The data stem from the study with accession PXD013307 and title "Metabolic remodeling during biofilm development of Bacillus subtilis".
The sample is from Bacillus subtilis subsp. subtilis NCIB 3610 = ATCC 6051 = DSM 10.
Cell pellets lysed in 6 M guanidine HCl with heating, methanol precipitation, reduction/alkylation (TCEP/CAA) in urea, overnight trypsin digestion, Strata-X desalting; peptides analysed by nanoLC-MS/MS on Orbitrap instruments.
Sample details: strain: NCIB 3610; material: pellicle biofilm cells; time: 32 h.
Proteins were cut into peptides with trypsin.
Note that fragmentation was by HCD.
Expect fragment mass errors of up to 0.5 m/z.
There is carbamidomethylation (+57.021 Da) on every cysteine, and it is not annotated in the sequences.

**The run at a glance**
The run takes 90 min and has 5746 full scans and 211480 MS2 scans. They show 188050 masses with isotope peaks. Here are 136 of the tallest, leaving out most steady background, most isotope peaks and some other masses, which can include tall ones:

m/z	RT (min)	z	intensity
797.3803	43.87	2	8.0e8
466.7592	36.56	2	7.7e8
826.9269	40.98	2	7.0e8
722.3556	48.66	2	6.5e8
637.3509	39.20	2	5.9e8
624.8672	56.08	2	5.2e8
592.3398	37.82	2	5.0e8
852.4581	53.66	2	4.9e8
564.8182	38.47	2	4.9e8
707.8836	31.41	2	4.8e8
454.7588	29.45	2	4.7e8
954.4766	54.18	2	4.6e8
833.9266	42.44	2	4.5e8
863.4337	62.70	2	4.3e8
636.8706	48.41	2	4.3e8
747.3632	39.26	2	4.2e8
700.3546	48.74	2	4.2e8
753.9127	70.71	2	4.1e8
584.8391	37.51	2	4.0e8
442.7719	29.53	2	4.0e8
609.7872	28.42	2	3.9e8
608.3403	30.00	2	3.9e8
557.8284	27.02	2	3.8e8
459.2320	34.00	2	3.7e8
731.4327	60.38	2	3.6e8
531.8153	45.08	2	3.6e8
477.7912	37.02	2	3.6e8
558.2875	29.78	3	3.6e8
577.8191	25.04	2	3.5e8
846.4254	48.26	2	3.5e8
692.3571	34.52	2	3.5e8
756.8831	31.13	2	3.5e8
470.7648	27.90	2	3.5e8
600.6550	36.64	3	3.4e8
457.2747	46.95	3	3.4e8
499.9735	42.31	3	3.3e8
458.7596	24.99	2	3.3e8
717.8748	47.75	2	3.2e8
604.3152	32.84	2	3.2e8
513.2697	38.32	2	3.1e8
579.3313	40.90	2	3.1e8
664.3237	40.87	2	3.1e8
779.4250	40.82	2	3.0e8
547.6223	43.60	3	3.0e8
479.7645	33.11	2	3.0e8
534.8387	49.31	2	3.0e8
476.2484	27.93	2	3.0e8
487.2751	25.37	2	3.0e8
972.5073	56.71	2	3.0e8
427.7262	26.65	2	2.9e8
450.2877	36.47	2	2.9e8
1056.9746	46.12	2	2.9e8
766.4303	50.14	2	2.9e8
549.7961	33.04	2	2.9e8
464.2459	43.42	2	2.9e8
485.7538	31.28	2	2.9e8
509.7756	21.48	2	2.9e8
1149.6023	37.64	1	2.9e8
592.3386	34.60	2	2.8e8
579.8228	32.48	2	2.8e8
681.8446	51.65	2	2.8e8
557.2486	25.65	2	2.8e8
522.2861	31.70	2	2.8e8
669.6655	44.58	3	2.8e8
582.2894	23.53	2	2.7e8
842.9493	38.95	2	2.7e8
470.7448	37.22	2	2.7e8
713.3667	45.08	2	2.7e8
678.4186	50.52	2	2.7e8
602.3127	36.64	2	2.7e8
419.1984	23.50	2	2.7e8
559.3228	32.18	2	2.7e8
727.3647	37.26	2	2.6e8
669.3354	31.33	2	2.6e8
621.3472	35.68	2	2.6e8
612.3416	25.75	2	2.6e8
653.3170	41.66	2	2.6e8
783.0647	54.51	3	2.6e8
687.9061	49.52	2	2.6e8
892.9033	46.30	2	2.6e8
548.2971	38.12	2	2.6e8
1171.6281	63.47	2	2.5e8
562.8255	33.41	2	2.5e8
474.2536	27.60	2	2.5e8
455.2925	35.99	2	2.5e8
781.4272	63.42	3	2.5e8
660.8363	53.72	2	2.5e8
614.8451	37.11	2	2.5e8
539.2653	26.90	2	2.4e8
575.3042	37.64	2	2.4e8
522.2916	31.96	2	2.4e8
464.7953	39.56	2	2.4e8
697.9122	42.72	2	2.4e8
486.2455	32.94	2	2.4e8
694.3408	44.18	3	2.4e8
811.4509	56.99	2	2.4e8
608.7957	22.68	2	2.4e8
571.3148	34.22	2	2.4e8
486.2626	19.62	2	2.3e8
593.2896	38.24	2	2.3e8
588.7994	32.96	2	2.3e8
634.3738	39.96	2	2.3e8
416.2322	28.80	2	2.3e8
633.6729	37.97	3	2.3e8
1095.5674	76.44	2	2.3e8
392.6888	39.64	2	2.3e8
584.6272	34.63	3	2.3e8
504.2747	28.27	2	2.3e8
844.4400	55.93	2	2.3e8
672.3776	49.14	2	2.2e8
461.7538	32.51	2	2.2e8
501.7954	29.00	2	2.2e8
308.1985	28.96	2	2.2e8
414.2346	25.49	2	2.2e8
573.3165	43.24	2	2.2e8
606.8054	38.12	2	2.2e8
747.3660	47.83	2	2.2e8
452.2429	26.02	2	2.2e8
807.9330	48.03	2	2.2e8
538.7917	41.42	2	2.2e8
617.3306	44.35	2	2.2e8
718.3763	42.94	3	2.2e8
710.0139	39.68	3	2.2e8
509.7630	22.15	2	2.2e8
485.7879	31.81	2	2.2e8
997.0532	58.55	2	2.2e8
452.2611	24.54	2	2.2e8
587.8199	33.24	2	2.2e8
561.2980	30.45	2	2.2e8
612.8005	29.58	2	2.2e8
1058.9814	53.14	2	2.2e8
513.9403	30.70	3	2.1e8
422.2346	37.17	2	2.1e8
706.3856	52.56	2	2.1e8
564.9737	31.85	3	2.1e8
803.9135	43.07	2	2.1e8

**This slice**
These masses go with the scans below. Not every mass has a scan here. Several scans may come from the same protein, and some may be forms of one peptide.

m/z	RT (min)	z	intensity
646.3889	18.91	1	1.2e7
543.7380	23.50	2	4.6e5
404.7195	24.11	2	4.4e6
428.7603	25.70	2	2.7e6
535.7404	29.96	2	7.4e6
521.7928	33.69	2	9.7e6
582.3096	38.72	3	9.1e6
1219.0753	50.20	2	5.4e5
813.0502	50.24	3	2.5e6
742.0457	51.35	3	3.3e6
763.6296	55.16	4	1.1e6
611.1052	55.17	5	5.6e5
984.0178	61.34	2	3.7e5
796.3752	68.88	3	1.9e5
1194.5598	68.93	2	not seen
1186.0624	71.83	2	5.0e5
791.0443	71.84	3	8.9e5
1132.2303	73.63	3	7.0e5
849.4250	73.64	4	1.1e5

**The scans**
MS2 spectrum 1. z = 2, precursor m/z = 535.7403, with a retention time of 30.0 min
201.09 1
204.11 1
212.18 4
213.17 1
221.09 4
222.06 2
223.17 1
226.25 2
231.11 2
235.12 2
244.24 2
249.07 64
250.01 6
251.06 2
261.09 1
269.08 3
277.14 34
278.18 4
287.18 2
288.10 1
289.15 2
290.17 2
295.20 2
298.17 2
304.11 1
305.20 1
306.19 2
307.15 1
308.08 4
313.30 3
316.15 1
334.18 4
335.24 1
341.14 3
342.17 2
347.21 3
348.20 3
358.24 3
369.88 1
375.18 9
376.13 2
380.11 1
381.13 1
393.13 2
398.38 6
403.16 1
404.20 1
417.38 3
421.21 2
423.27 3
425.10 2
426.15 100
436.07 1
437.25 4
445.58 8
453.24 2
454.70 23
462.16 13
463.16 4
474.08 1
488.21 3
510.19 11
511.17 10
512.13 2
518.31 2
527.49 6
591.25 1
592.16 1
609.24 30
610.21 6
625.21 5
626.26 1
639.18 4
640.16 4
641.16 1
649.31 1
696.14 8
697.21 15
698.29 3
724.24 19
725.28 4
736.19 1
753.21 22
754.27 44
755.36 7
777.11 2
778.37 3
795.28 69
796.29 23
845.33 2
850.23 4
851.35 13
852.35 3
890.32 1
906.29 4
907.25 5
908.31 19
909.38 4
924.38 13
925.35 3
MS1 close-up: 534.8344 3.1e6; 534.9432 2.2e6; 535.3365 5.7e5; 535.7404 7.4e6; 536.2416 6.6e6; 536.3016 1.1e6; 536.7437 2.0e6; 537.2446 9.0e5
Sequences that fit:
#1 YGPGGEGFMR	firm, 99%
From: Cystathionine beta-lyase PatB (patB, Q08432)
Marked peaks: b2 (221.09), y2 (306.19), a4 (347.21), b4 (375.18), b4 M+1 (376.13), y8^2 (426.15), y9^2 (454.70), y4 (510.19), y5 (639.18), y6 (696.14), y7 (753.21), y8 (850.23), y9 (907.25)

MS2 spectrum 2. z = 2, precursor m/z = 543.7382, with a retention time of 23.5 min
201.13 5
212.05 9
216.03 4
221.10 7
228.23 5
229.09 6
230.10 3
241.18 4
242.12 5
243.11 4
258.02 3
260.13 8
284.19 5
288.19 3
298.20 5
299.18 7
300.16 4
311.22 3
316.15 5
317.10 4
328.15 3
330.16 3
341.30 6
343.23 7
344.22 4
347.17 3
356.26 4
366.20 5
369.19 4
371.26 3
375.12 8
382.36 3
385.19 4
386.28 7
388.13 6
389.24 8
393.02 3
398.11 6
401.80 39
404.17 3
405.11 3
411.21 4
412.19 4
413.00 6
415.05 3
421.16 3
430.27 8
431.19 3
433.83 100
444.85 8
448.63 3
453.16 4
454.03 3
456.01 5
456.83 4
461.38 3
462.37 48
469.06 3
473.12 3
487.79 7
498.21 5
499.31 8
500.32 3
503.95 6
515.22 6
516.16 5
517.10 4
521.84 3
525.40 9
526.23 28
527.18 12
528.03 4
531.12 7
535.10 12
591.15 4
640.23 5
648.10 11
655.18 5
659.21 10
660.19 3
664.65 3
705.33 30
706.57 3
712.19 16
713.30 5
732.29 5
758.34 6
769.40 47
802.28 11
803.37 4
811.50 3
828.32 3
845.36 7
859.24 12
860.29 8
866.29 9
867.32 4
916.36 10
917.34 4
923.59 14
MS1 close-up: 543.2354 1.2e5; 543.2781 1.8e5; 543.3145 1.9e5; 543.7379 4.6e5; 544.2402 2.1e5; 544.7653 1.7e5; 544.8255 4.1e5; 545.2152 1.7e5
Compared with scan 1, the neutral mass is about 16.00 Da heavier. Shared peaks include that scan's b2 and b4. Moved by the same mass: scan 1's y4 to 526.23, y5 to 655.18, y6 to 712.19, y7 to 769.40, y8 to 866.29.
Sequences that fit:
#1 YGPGGEGFM[+15.9949]R	firm, 99%
From: Cystathionine beta-lyase PatB (patB, Q08432)
Marked peaks: b2 (221.10), a4 (347.17), b4 (375.12), y8^2 (433.83), y9^2 (462.37), y4 (526.23), y4 M+1 (527.18), y5 (655.18), y6 (712.19), y6 M+1 (713.30), y7 (769.40), y8 (866.29), y8 M+1 (867.32), y9 (923.59)

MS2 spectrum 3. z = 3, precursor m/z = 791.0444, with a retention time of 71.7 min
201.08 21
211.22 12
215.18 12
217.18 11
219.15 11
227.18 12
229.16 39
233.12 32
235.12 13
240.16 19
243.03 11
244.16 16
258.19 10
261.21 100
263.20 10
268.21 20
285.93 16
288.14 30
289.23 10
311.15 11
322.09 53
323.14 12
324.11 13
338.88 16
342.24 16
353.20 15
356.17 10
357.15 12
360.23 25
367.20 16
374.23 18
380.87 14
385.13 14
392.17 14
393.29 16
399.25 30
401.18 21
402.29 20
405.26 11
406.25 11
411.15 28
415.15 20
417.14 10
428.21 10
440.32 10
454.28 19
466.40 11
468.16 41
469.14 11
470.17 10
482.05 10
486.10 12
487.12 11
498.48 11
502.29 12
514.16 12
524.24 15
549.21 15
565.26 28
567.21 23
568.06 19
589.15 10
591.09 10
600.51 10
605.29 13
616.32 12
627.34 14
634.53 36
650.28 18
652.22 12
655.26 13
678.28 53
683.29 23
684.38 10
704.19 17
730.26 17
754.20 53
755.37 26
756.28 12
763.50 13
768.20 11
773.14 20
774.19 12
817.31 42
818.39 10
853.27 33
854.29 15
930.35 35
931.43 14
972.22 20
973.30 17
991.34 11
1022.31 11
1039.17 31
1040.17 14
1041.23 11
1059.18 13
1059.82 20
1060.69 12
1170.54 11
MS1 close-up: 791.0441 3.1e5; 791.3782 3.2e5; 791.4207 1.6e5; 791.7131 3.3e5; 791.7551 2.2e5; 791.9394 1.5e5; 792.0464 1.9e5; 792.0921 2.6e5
Sequences that fit:
#1 TGELFGVTDALPMWVADMDFR	firm, 99%
From: Cystathionine beta-lyase PatB (patB, Q08432)
Marked peaks: b3 (288.14), y2 (322.09), b4 (401.18), b6 (605.29), y10^2 (634.53), y5 (683.29), y5 M+1 (684.38), b7 (704.19), y6 (754.20), y6 M+1 (755.37), y7 (853.27), y7 M+1 (854.29), b10 (991.34), y8 (1039.17), y8 M+1 (1040.17), y9 (1170.54)

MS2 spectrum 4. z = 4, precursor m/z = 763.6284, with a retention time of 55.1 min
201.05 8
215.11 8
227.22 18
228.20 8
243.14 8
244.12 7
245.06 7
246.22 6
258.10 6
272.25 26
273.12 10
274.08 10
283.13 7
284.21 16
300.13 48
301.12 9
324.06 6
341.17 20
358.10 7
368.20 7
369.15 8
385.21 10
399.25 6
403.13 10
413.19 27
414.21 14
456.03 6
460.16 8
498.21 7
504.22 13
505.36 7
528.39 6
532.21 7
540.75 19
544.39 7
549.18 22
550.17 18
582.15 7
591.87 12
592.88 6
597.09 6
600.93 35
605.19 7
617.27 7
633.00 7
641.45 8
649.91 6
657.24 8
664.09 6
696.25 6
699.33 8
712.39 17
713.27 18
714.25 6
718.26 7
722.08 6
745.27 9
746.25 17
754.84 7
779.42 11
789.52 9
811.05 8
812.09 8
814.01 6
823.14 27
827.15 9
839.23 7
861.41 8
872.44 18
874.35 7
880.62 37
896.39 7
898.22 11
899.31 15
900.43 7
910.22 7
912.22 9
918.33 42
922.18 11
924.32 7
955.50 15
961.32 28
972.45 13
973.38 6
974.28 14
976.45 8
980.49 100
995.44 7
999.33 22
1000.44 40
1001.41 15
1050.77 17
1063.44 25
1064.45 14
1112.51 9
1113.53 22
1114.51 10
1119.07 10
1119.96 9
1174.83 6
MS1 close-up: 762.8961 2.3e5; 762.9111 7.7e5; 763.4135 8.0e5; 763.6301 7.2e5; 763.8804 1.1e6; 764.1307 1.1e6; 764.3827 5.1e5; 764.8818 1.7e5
Sequences that fit:
#1 LGELCLEHGVTVVSDEIHSDLMLYGHK	firm, 99%
From: Cystathionine beta-lyase PatB (patB, Q08432)
Marked peaks: y2 (284.21), b3 (300.13), y3 (341.17), a4 (385.21), b4 (413.19), y4 (504.22), y9^2 (532.21), y14^3 (549.18), y10^2 (600.93), y5 (617.27), y13^2 (779.42), y14^2 (823.14), y7 (861.41), y15^2 (872.44), y23^3 (880.62), y24^3 (918.33), y16^2 (922.18), y17^2 (972.45), y8 (976.45), y26^3 (980.49), y19^2 (1050.77), y9 (1063.44), y9 M+1 (1064.45), y20^2 (1119.07)

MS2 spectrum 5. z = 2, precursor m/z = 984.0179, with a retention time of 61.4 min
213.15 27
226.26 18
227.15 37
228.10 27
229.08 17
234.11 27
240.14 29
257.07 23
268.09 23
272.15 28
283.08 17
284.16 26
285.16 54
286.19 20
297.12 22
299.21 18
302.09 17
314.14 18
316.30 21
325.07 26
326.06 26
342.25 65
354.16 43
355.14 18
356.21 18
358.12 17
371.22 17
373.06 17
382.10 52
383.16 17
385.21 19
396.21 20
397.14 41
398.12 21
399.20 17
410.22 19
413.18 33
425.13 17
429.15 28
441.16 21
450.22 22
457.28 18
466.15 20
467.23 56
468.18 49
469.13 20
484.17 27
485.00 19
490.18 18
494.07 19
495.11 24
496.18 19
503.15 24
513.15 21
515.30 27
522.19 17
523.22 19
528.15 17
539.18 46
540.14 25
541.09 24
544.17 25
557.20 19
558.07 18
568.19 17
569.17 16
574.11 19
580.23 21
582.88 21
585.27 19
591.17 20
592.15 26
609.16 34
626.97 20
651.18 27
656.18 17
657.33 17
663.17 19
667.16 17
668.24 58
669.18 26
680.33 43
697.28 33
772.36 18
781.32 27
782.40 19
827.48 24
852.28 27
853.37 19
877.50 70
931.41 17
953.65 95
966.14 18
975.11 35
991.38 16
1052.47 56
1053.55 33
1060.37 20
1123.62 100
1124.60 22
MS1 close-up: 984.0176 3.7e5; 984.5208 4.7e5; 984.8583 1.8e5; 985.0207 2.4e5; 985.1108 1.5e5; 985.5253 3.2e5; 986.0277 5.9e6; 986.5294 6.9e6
Sequences that fit:
#1 NGLGGLNAFAVTAIEAAYSK	firm, 99%
From: Cystathionine beta-lyase PatB (patB, Q08432)
Marked peaks: y2 (234.11), a3 (257.07), b3-NH3 (268.09), b3 (285.16), a4 (314.14), b4-NH3 (325.07), b4 (342.25), b5-NH3 (382.10), b5-NH3 M+1 (383.16), y3 (397.14), y4-H2O (450.22), b6-NH3 (495.11), y5-NH3 (522.19), y5 (539.18), b7-NH3 (609.16), y6 (668.24), y6 M+1 (669.18), b8-NH3 (680.33), b8 (697.28), y7 (781.32), y8 (852.28), y8 M+1 (853.37), precursor-H2O^2 (975.11), y10 (1052.47), y10 M+1 (1053.55), y11 (1123.62), y11 M+1 (1124.60)

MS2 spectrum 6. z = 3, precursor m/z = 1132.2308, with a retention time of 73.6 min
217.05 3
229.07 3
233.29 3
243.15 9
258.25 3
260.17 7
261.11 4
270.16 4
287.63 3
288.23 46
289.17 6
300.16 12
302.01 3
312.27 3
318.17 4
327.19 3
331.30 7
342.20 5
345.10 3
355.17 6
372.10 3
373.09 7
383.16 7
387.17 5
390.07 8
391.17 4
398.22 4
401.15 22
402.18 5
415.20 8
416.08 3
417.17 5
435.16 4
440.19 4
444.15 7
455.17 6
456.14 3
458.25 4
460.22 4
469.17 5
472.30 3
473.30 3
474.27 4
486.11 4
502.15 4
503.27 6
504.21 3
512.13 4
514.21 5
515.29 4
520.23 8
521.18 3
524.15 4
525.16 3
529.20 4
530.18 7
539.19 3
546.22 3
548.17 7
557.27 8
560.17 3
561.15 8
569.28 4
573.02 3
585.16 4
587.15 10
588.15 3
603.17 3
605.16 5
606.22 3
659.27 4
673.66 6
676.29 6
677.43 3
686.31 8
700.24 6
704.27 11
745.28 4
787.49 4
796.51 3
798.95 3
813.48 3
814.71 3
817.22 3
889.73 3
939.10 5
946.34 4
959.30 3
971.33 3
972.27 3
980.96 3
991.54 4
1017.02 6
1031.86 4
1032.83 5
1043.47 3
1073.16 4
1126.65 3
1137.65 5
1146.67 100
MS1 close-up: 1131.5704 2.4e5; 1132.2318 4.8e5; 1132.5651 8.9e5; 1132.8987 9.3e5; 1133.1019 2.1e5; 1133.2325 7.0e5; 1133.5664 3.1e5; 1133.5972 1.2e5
Compared with scan 3, this peptide measures about 1023.56 Da heavier. The peaks in common include that scan's b3, b4, b6, b7 and b10.
Sequences that fit:
#1 TGELFGVTDALPMWVADMDFRAPEAITEALK	firm, 99%
From: Cystathionine beta-lyase PatB (patB, Q08432)
Marked peaks: y2-NH3 (243.15), b3 (288.23), y3 (331.30), b4 (401.15), b4 M+1 (402.18), y4 (460.22), b5 (548.17), y5 (561.15), b6-H2O (587.15), b6-H2O M+1 (588.15), b6 (605.16), b6 M+1 (606.22), b7 (704.27), b10 (991.54)

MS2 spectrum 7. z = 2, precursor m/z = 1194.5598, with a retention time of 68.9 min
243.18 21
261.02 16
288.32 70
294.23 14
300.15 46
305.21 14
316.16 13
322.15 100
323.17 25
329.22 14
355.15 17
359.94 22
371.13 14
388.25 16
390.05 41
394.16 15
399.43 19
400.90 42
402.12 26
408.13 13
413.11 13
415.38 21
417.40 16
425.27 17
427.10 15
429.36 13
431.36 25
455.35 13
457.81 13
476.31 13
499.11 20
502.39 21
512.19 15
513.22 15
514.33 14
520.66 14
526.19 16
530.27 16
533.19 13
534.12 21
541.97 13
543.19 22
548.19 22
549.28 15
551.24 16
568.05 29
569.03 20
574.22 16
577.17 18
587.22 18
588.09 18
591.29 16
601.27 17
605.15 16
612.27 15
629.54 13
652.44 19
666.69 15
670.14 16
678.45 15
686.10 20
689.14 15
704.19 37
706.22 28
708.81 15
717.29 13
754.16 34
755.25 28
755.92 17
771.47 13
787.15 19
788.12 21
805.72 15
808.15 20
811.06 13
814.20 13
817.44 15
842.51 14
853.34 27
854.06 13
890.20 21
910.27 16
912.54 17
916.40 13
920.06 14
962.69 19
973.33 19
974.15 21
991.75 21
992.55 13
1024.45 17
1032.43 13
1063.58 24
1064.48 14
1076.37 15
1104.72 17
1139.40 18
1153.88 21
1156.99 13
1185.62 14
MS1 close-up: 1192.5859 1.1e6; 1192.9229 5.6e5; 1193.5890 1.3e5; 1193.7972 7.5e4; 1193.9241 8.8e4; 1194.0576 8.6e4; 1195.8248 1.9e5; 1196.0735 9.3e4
Sequences that fit:
#1 TGELFGVTDALPM[+15.9949]WVADMDFR selected as M+1	firm, 99%
From: Cystathionine beta-lyase PatB (patB, Q08432)
Marked peaks: b3 (288.32), y2 (322.15), b4 (400.90), b5 (548.19), y4 (568.05), a6 (577.17), b6-H2O (587.22), b6 (605.15), b7 (704.19), y6 (754.16), y7 (853.34), b10-H2O (973.33)

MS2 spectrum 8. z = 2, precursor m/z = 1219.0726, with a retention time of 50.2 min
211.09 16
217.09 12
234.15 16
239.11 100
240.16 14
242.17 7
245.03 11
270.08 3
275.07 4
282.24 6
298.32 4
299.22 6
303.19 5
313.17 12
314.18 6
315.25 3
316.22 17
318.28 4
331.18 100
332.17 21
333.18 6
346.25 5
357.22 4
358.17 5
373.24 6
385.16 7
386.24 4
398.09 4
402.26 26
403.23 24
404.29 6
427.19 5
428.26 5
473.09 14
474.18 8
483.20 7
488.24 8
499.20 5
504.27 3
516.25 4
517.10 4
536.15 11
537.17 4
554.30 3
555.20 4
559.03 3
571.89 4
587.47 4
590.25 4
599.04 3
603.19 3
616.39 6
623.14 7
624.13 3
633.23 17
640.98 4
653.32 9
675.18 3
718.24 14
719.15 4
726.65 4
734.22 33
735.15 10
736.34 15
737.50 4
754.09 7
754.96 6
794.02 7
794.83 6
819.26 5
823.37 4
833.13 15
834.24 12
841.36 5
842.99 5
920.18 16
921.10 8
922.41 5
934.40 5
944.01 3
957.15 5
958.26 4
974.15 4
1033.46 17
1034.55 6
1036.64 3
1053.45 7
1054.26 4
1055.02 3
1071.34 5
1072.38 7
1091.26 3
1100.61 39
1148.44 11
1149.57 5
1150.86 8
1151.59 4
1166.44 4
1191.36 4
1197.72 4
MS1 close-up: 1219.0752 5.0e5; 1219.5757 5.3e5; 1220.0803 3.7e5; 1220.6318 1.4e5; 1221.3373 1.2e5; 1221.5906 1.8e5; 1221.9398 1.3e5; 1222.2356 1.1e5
Sequences that fit:
#1 HTPFASLSDDFADISVTCAAPSK	firm, 99%
From: Cystathionine beta-lyase PatB (patB, Q08432)
Marked peaks: a2 (211.09), y2-NH3 (217.09), y2 (234.15), b2 (239.11), y3-H2O (313.17), y3 (331.18), y4-NH3 (385.16), y4 (402.26), y5 (473.09), b4 (483.20), b5-H2O (536.15), b5-H2O M+1 (537.17), b5 (554.30), b6-H2O (623.14), b6-H2O M+1 (624.13), y6 (633.23), y7 (734.22), y7 M+1 (735.15), b7-H2O (736.34), b7-H2O M+1 (737.50), b8-H2O (823.37), y8 (833.13), b8 (841.36), y9 (920.18), y9 M+1 (921.10), y10 (1033.46), y10 M+1 (1034.55), b10-H2O (1053.45), b10-H2O M+1 (1054.26), b10 (1071.34), y11 (1148.44), y11 M+1 (1149.57)

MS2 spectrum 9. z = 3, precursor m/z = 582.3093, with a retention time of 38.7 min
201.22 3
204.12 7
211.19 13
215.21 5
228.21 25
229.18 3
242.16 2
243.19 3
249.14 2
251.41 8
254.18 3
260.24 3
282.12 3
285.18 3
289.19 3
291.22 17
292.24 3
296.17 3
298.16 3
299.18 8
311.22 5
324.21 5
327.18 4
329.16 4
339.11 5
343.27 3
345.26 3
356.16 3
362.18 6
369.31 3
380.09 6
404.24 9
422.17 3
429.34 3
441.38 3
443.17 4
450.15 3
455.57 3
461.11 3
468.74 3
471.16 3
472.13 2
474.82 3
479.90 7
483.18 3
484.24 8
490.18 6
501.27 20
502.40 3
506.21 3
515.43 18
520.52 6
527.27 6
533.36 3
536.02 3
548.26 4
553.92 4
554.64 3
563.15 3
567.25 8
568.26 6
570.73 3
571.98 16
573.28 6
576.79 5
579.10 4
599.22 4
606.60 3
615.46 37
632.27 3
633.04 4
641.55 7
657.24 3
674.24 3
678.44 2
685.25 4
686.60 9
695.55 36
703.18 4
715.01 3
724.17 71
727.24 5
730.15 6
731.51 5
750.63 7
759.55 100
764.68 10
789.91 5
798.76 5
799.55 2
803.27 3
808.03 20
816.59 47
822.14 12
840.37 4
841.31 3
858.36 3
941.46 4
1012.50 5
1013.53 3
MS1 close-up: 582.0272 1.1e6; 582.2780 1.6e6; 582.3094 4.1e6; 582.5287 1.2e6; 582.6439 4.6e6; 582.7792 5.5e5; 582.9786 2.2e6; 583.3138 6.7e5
Sequences that fit:
#1 LNAGCSLATLQDGLRR	firm, 99%
From: Cystathionine beta-lyase PatB (patB, Q08432)
Marked peaks: b2-NH3 (211.19), b2 (228.21), y4^2 (251.41), b3 (299.18), b4 (356.16), y4 or b10^2 (501.27), y9^2 (515.43), y10^2 (571.98), y11^2 (615.46), y12-H2O^2 (686.60), y12^2 (695.55), y13^2 (724.17), y14^2 (759.55), y15^2 (816.59)

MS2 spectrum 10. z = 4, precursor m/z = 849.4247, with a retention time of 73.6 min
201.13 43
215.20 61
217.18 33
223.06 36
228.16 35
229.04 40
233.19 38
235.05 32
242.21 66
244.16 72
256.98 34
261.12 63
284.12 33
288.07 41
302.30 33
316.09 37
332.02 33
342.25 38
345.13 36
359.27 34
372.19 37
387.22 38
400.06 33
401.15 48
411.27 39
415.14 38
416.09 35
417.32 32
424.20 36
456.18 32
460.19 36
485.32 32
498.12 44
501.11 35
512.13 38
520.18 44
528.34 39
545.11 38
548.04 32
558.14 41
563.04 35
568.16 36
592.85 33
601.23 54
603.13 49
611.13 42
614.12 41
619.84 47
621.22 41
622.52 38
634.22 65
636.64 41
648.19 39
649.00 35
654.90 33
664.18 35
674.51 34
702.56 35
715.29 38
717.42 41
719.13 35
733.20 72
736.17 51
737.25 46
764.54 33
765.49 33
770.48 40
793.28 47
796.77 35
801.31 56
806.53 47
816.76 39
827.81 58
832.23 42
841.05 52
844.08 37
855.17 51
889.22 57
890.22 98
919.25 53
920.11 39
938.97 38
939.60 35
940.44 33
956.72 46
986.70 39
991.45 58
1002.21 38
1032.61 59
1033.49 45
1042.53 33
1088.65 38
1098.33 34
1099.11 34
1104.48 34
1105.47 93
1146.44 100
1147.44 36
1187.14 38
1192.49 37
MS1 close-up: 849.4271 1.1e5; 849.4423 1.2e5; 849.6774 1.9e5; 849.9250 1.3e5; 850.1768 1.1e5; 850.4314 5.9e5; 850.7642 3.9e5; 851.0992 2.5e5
The same neutral mass as scan 6, in a different charge state and at about the same time. Recurring here: that scan's b3, b4, b10 and y4.
Sequences that fit:
#1 TGELFGVTDALPMWVADMDFRAPEAITEALK	good, 90%
From: Cystathionine beta-lyase PatB (patB, Q08432)
Marked peaks: b3 (288.07), b4 (401.15), y4 (460.19), y6 (674.51), y17^2 (938.97), b10 (991.45), y10 (1042.53), b20^2 (1099.11), b11 (1104.48)

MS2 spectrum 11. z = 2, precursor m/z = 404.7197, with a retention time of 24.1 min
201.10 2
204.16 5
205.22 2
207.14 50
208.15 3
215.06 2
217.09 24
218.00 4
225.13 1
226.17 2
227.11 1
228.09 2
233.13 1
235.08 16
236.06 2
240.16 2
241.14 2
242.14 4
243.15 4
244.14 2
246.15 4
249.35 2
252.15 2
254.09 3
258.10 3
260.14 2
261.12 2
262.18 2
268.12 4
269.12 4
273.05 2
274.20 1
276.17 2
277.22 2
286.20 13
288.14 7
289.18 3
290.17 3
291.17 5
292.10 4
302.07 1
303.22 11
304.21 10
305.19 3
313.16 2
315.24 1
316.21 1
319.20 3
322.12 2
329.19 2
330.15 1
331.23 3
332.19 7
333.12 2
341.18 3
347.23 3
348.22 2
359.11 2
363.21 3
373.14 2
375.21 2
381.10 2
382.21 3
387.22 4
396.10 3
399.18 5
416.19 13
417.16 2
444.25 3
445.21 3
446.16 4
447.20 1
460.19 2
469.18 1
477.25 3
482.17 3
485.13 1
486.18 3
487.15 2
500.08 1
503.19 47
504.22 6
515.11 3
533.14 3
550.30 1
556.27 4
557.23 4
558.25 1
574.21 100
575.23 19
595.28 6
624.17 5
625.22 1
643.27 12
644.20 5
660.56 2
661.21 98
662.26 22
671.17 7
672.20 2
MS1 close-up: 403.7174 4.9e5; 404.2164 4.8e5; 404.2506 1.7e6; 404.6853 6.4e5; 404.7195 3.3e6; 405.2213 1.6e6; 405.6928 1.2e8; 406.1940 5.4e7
Sequences that fit:
#1 FSASLQR	firm, 98%
From: Cystathionine beta-lyase PatB (patB, Q08432)
Marked peaks: a2 (207.14), b2-H2O (217.09), b2 (235.08), y2 (303.22), y3-NH3 (399.18), y3 (416.19), y3 M+1 (417.16), y4-NH3 (486.18), y4 (503.19), y4 M+1 (504.22), y5-H2O (556.27), y5 (574.21), y5 M+1 (575.23), y6-H2O (643.27), y6 (661.21), y6 M+1 (662.26)

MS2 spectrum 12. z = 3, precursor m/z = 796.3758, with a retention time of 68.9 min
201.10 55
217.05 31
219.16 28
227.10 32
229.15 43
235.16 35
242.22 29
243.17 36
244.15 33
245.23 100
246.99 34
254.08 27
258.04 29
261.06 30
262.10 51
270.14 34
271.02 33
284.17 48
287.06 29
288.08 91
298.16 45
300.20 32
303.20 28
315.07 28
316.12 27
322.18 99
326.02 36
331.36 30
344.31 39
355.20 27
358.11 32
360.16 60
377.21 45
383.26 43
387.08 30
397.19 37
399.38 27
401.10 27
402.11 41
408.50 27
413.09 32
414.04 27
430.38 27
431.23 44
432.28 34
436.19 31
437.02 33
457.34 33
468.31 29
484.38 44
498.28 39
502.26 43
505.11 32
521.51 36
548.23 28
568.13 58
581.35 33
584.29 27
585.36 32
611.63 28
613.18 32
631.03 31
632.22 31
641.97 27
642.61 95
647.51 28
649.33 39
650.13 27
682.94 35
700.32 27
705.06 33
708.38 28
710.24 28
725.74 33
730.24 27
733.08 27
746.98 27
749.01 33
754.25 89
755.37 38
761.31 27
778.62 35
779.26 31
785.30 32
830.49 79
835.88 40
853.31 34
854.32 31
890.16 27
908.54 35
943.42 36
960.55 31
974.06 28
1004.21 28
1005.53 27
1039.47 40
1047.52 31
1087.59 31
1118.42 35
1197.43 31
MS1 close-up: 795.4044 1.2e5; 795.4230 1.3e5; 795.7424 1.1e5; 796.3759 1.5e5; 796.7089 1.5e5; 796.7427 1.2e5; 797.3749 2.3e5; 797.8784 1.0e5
Relative to scan 3, this peptide measures about 15.99 Da heavier. Shared peaks include that scan's b3, b4, y2, y6, y7 and y8.
Sequences that fit:
#1 TGELFGVTDALPM[+15.9949]WVADMDFR	firm, 99%
From: Cystathionine beta-lyase PatB (patB, Q08432)
Marked peaks: y3^2 (219.16), b3 (288.08), b6^2 (303.20), y2 (322.18), b4 (401.10), b5 (548.23), y4 (568.13), y6 (754.25), y6 M+1 (755.37), y7 (853.31), y8 (1039.47)

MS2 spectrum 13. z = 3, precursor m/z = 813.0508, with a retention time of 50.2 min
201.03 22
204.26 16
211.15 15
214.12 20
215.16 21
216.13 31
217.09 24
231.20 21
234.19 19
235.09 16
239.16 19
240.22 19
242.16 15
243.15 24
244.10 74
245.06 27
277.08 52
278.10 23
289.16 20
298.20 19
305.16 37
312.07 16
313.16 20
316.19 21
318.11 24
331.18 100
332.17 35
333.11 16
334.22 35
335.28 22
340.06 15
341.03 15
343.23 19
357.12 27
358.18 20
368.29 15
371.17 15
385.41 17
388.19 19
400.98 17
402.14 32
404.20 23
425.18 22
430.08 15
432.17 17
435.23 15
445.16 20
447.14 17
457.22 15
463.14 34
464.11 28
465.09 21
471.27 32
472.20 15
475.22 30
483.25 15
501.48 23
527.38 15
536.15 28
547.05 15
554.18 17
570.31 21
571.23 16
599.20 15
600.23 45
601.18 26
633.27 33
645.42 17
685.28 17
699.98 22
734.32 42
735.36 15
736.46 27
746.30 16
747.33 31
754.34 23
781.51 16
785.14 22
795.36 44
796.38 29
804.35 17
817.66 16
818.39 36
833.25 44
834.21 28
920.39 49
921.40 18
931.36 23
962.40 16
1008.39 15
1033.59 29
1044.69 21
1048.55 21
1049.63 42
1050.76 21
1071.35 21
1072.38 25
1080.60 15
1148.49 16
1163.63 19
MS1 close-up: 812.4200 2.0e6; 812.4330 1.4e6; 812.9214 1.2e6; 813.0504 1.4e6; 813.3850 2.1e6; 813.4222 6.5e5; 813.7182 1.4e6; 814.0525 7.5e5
Same neutral mass as scan 8, at another charge and at about the same time. The peaks in common include that scan's y3, y4, y6, y7, y8, y9, y10 and y11.
Sequences that fit:
#1 HTPFASLSDDFADISVTCAAPSK	firm, 99%
From: Cystathionine beta-lyase PatB (patB, Q08432)
Marked peaks: y2-H2O (216.13), y2 (234.19), b2 (239.16), b4^2 (242.16), y3-H2O (313.16), b3-H2O (318.11), y3 (331.18), y4 (402.14), b4 (483.25), b5 (554.18), y6 (633.27), b12^2 (645.42), y7 (734.32), y7 M+1 (735.36), b7 (754.34), y8 (833.25), y8 M+1 (834.21), y9 (920.39), y9 M+1 (921.40), y10 (1033.59), b10 (1071.35), y11 (1148.49)

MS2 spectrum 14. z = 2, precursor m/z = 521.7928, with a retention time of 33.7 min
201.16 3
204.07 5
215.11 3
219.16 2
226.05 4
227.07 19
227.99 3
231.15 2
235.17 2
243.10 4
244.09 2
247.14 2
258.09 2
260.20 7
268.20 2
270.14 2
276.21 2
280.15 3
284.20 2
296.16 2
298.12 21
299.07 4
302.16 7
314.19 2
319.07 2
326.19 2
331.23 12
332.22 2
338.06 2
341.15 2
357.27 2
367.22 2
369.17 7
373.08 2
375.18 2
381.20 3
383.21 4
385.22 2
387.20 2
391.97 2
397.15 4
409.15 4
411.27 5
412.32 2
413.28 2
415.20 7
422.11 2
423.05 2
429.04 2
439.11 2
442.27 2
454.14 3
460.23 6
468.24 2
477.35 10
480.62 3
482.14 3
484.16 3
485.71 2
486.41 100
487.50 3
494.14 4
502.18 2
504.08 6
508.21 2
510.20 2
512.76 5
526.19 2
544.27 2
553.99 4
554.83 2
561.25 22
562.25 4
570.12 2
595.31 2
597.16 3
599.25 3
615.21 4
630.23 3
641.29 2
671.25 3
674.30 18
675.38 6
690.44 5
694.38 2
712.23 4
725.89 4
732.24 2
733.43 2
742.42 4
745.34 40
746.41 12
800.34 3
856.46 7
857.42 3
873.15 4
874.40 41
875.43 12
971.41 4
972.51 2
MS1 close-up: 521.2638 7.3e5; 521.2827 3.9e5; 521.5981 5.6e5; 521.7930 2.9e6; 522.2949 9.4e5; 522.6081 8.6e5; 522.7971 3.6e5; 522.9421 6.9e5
Compared with scan 6, the neutral mass is about 2352.10 Da lighter. Recurring here: that scan's y3, y4 and y5.
Sequences that fit:
#1 APEAITEALK	firm, 99%
From: Cystathionine beta-lyase PatB (patB, Q08432)
Marked peaks: y2-NH3 (243.10), y2 (260.20), a3 (270.14), b3-H2O (280.15), b3 (298.12), y3 (331.23), b4 (369.17), y4 (460.23), y9-H2O^2 (477.35), b5 (482.14), y9^2 (486.41), y5-NH3 (544.27), y5 (561.25), y5 M+1 (562.25), y6 (674.30), y6 M+1 (675.38), b7 (712.23), y7 (745.34), y7 M+1 (746.41), y8-H2O (856.46), y8 (874.40), y8 M+1 (875.43), y9 (971.41), y9 M+1 (972.51)

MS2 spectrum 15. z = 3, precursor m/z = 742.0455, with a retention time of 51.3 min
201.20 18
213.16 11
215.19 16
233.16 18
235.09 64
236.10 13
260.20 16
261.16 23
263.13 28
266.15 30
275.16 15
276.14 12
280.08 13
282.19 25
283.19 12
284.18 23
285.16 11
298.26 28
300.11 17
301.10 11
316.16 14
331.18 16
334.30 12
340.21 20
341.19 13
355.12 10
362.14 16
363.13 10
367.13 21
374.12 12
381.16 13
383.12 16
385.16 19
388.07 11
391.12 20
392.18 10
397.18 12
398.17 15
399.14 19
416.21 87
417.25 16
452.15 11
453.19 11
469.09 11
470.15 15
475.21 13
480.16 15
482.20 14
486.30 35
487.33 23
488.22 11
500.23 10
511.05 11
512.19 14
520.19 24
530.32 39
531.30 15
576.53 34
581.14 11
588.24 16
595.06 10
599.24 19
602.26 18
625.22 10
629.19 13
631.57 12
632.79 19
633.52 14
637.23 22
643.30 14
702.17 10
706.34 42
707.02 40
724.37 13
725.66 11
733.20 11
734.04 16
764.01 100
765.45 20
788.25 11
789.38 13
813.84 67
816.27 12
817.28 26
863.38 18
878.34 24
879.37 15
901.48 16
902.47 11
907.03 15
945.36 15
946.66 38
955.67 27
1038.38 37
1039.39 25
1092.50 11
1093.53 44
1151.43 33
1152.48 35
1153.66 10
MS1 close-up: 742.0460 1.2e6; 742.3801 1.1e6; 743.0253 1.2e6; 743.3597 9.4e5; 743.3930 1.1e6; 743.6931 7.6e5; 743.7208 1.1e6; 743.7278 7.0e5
Sequences that fit:
#1 LSDPSVTLFILCNPHNPSGR	firm, 99%
From: Cystathionine beta-lyase PatB (patB, Q08432)
Marked peaks: b3 (316.16), y4-H2O (398.17), y4-NH3 (399.14), y4 (416.21), y4 M+1 (417.25), b5-H2O (482.20), b5 (500.23), y5-H2O (512.19), y5 (530.32), y5 M+1 (531.30), y10^2 (576.53), b6 (599.24), y11^2 (632.79), y12^2 (706.34), y14^2 (813.84), y8 (878.34), y8 M+1 (879.37), y9 (1038.38), y9 M+1 (1039.39), y10 (1151.43)

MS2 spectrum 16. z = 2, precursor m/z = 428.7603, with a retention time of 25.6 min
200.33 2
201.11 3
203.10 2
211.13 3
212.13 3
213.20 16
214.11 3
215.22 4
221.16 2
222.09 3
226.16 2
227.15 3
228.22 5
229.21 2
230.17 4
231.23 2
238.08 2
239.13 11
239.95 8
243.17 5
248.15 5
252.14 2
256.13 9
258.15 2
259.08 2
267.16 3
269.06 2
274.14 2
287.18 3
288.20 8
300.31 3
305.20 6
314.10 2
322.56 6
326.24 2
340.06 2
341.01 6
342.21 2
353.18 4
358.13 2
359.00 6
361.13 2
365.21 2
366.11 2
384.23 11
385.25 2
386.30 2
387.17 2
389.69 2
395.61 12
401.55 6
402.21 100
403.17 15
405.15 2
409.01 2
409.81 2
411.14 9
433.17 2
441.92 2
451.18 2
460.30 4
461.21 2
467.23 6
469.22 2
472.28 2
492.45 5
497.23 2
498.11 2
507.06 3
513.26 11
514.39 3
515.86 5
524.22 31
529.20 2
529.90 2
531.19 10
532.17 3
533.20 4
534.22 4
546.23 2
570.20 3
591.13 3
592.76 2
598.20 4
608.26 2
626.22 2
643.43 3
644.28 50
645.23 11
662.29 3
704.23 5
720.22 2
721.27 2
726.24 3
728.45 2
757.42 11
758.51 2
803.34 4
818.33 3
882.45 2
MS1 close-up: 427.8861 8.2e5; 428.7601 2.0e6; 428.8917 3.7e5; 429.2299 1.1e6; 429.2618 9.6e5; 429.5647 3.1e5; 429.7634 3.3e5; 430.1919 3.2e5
Sequences that fit:
#1 VILEPGTK	firm, 99%
From: Cystathionine beta-lyase PatB (patB, Q08432)
Marked peaks: b2 (213.20), y2-H2O (230.17), y2 (248.15), y3-H2O (287.18), y3 (305.20), y4-H2O (384.23), y4 (402.21), y4 M+1 (403.17), y5-H2O (513.26), y5-H2O M+1 (514.39), y5 (531.19), y5 M+1 (532.17), y6 (644.28), y6 M+1 (645.23), y7 (757.42), y7 M+1 (758.51)

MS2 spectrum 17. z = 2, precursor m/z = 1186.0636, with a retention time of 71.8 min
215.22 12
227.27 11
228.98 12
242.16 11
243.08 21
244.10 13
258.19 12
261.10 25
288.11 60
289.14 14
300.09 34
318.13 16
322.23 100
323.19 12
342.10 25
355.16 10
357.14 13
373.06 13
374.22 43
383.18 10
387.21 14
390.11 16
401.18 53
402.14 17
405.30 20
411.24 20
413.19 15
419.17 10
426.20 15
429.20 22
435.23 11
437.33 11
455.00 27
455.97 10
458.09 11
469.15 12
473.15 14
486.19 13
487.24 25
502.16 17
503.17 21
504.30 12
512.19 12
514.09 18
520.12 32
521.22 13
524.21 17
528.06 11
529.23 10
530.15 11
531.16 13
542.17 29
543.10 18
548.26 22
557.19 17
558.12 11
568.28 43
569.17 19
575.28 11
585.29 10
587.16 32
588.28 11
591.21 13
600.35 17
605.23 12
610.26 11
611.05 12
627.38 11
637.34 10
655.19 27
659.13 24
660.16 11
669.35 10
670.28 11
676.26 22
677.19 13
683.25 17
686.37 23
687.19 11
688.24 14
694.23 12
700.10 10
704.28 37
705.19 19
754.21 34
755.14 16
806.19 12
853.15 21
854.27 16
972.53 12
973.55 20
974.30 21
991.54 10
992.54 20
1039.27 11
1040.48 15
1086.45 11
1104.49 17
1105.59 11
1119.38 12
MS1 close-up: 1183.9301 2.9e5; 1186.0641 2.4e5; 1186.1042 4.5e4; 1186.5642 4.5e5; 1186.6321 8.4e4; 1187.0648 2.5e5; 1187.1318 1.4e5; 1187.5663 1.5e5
The same neutral mass as scan 3, at another charge and at about the same time. Shared peaks include scan 3's b4, b6, b7, b10, y2, y5, y6 and y8.
Sequences that fit:
#1 TGELFGVTDALPMWVADMDFR	firm, 99%
From: Cystathionine beta-lyase PatB (patB, Q08432)
Marked peaks: b3 (288.11), y2 (322.23), b4-H2O (383.18), b4 (401.18), b4 M+1 (402.14), y3 (437.33), b5-H2O (530.15), b5 (548.26), y4 (568.28), y4 M+1 (569.17), b6-H2O (587.16), b6-H2O M+1 (588.28), b6 (605.23), a7 (676.26), y5 (683.25), b7-H2O (686.37), b7-H2O M+1 (687.19), b7 (704.28), b7 M+1 (705.19), y6 (754.21), y6 M+1 (755.14), b10-H2O (973.55), b10 (991.54), y8 (1039.27), b11-H2O (1086.45), b11 (1104.49), b11 M+1 (1105.59)

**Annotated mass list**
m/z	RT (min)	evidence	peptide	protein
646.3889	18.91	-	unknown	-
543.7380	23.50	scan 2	YGPGGEGFM[+15.9949]R	patB
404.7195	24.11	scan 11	FSASLQR	patB
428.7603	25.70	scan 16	VILEPGTK	patB
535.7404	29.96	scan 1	YGPGGEGFMR	patB
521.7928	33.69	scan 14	APEAITEALK	patB
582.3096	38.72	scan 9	LNAGCSLATLQDGLRR	patB
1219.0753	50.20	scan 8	HTPFASLSDDFADISVTCAAPSK	patB
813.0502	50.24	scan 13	HTPFASLSDDFADISVTCAAPSK	patB
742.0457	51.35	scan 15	LSDPSVTLFILCNPHNPSGR	patB
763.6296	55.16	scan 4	LGELCLEHGVTVVSDEIHSDLMLYGHK	patB
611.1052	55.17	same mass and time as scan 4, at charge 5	LGELCLEHGVTVVSDEIHSDLMLYGHK	patB
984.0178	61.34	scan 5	NGLGGLNAFAVTAIEAAYSK	patB
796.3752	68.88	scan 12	TGELFGVTDALPM[+15.9949]WVADMDFR	patB
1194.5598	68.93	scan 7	TGELFGVTDALPM[+15.9949]WVADMDFR selected as M+1	patB
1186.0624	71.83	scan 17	TGELFGVTDALPMWVADMDFR	patB
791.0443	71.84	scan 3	TGELFGVTDALPMWVADMDFR	patB
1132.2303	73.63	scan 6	TGELFGVTDALPMWVADMDFRAPEAITEALK	patB
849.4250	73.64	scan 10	TGELFGVTDALPMWVADMDFRAPEAITEALK	patB

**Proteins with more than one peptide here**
- Scans 1, 2, 3, 4, 5, 6, 7, 8, 9, 10, 11, 12, 13, 14, 15, 16 and 17: 11 peptides of Cystathionine beta-lyase PatB (patB, Q08432). These scans cover residues 20-50, 156-175, 185-234, 257-283 and 348-381 of its 387 residues.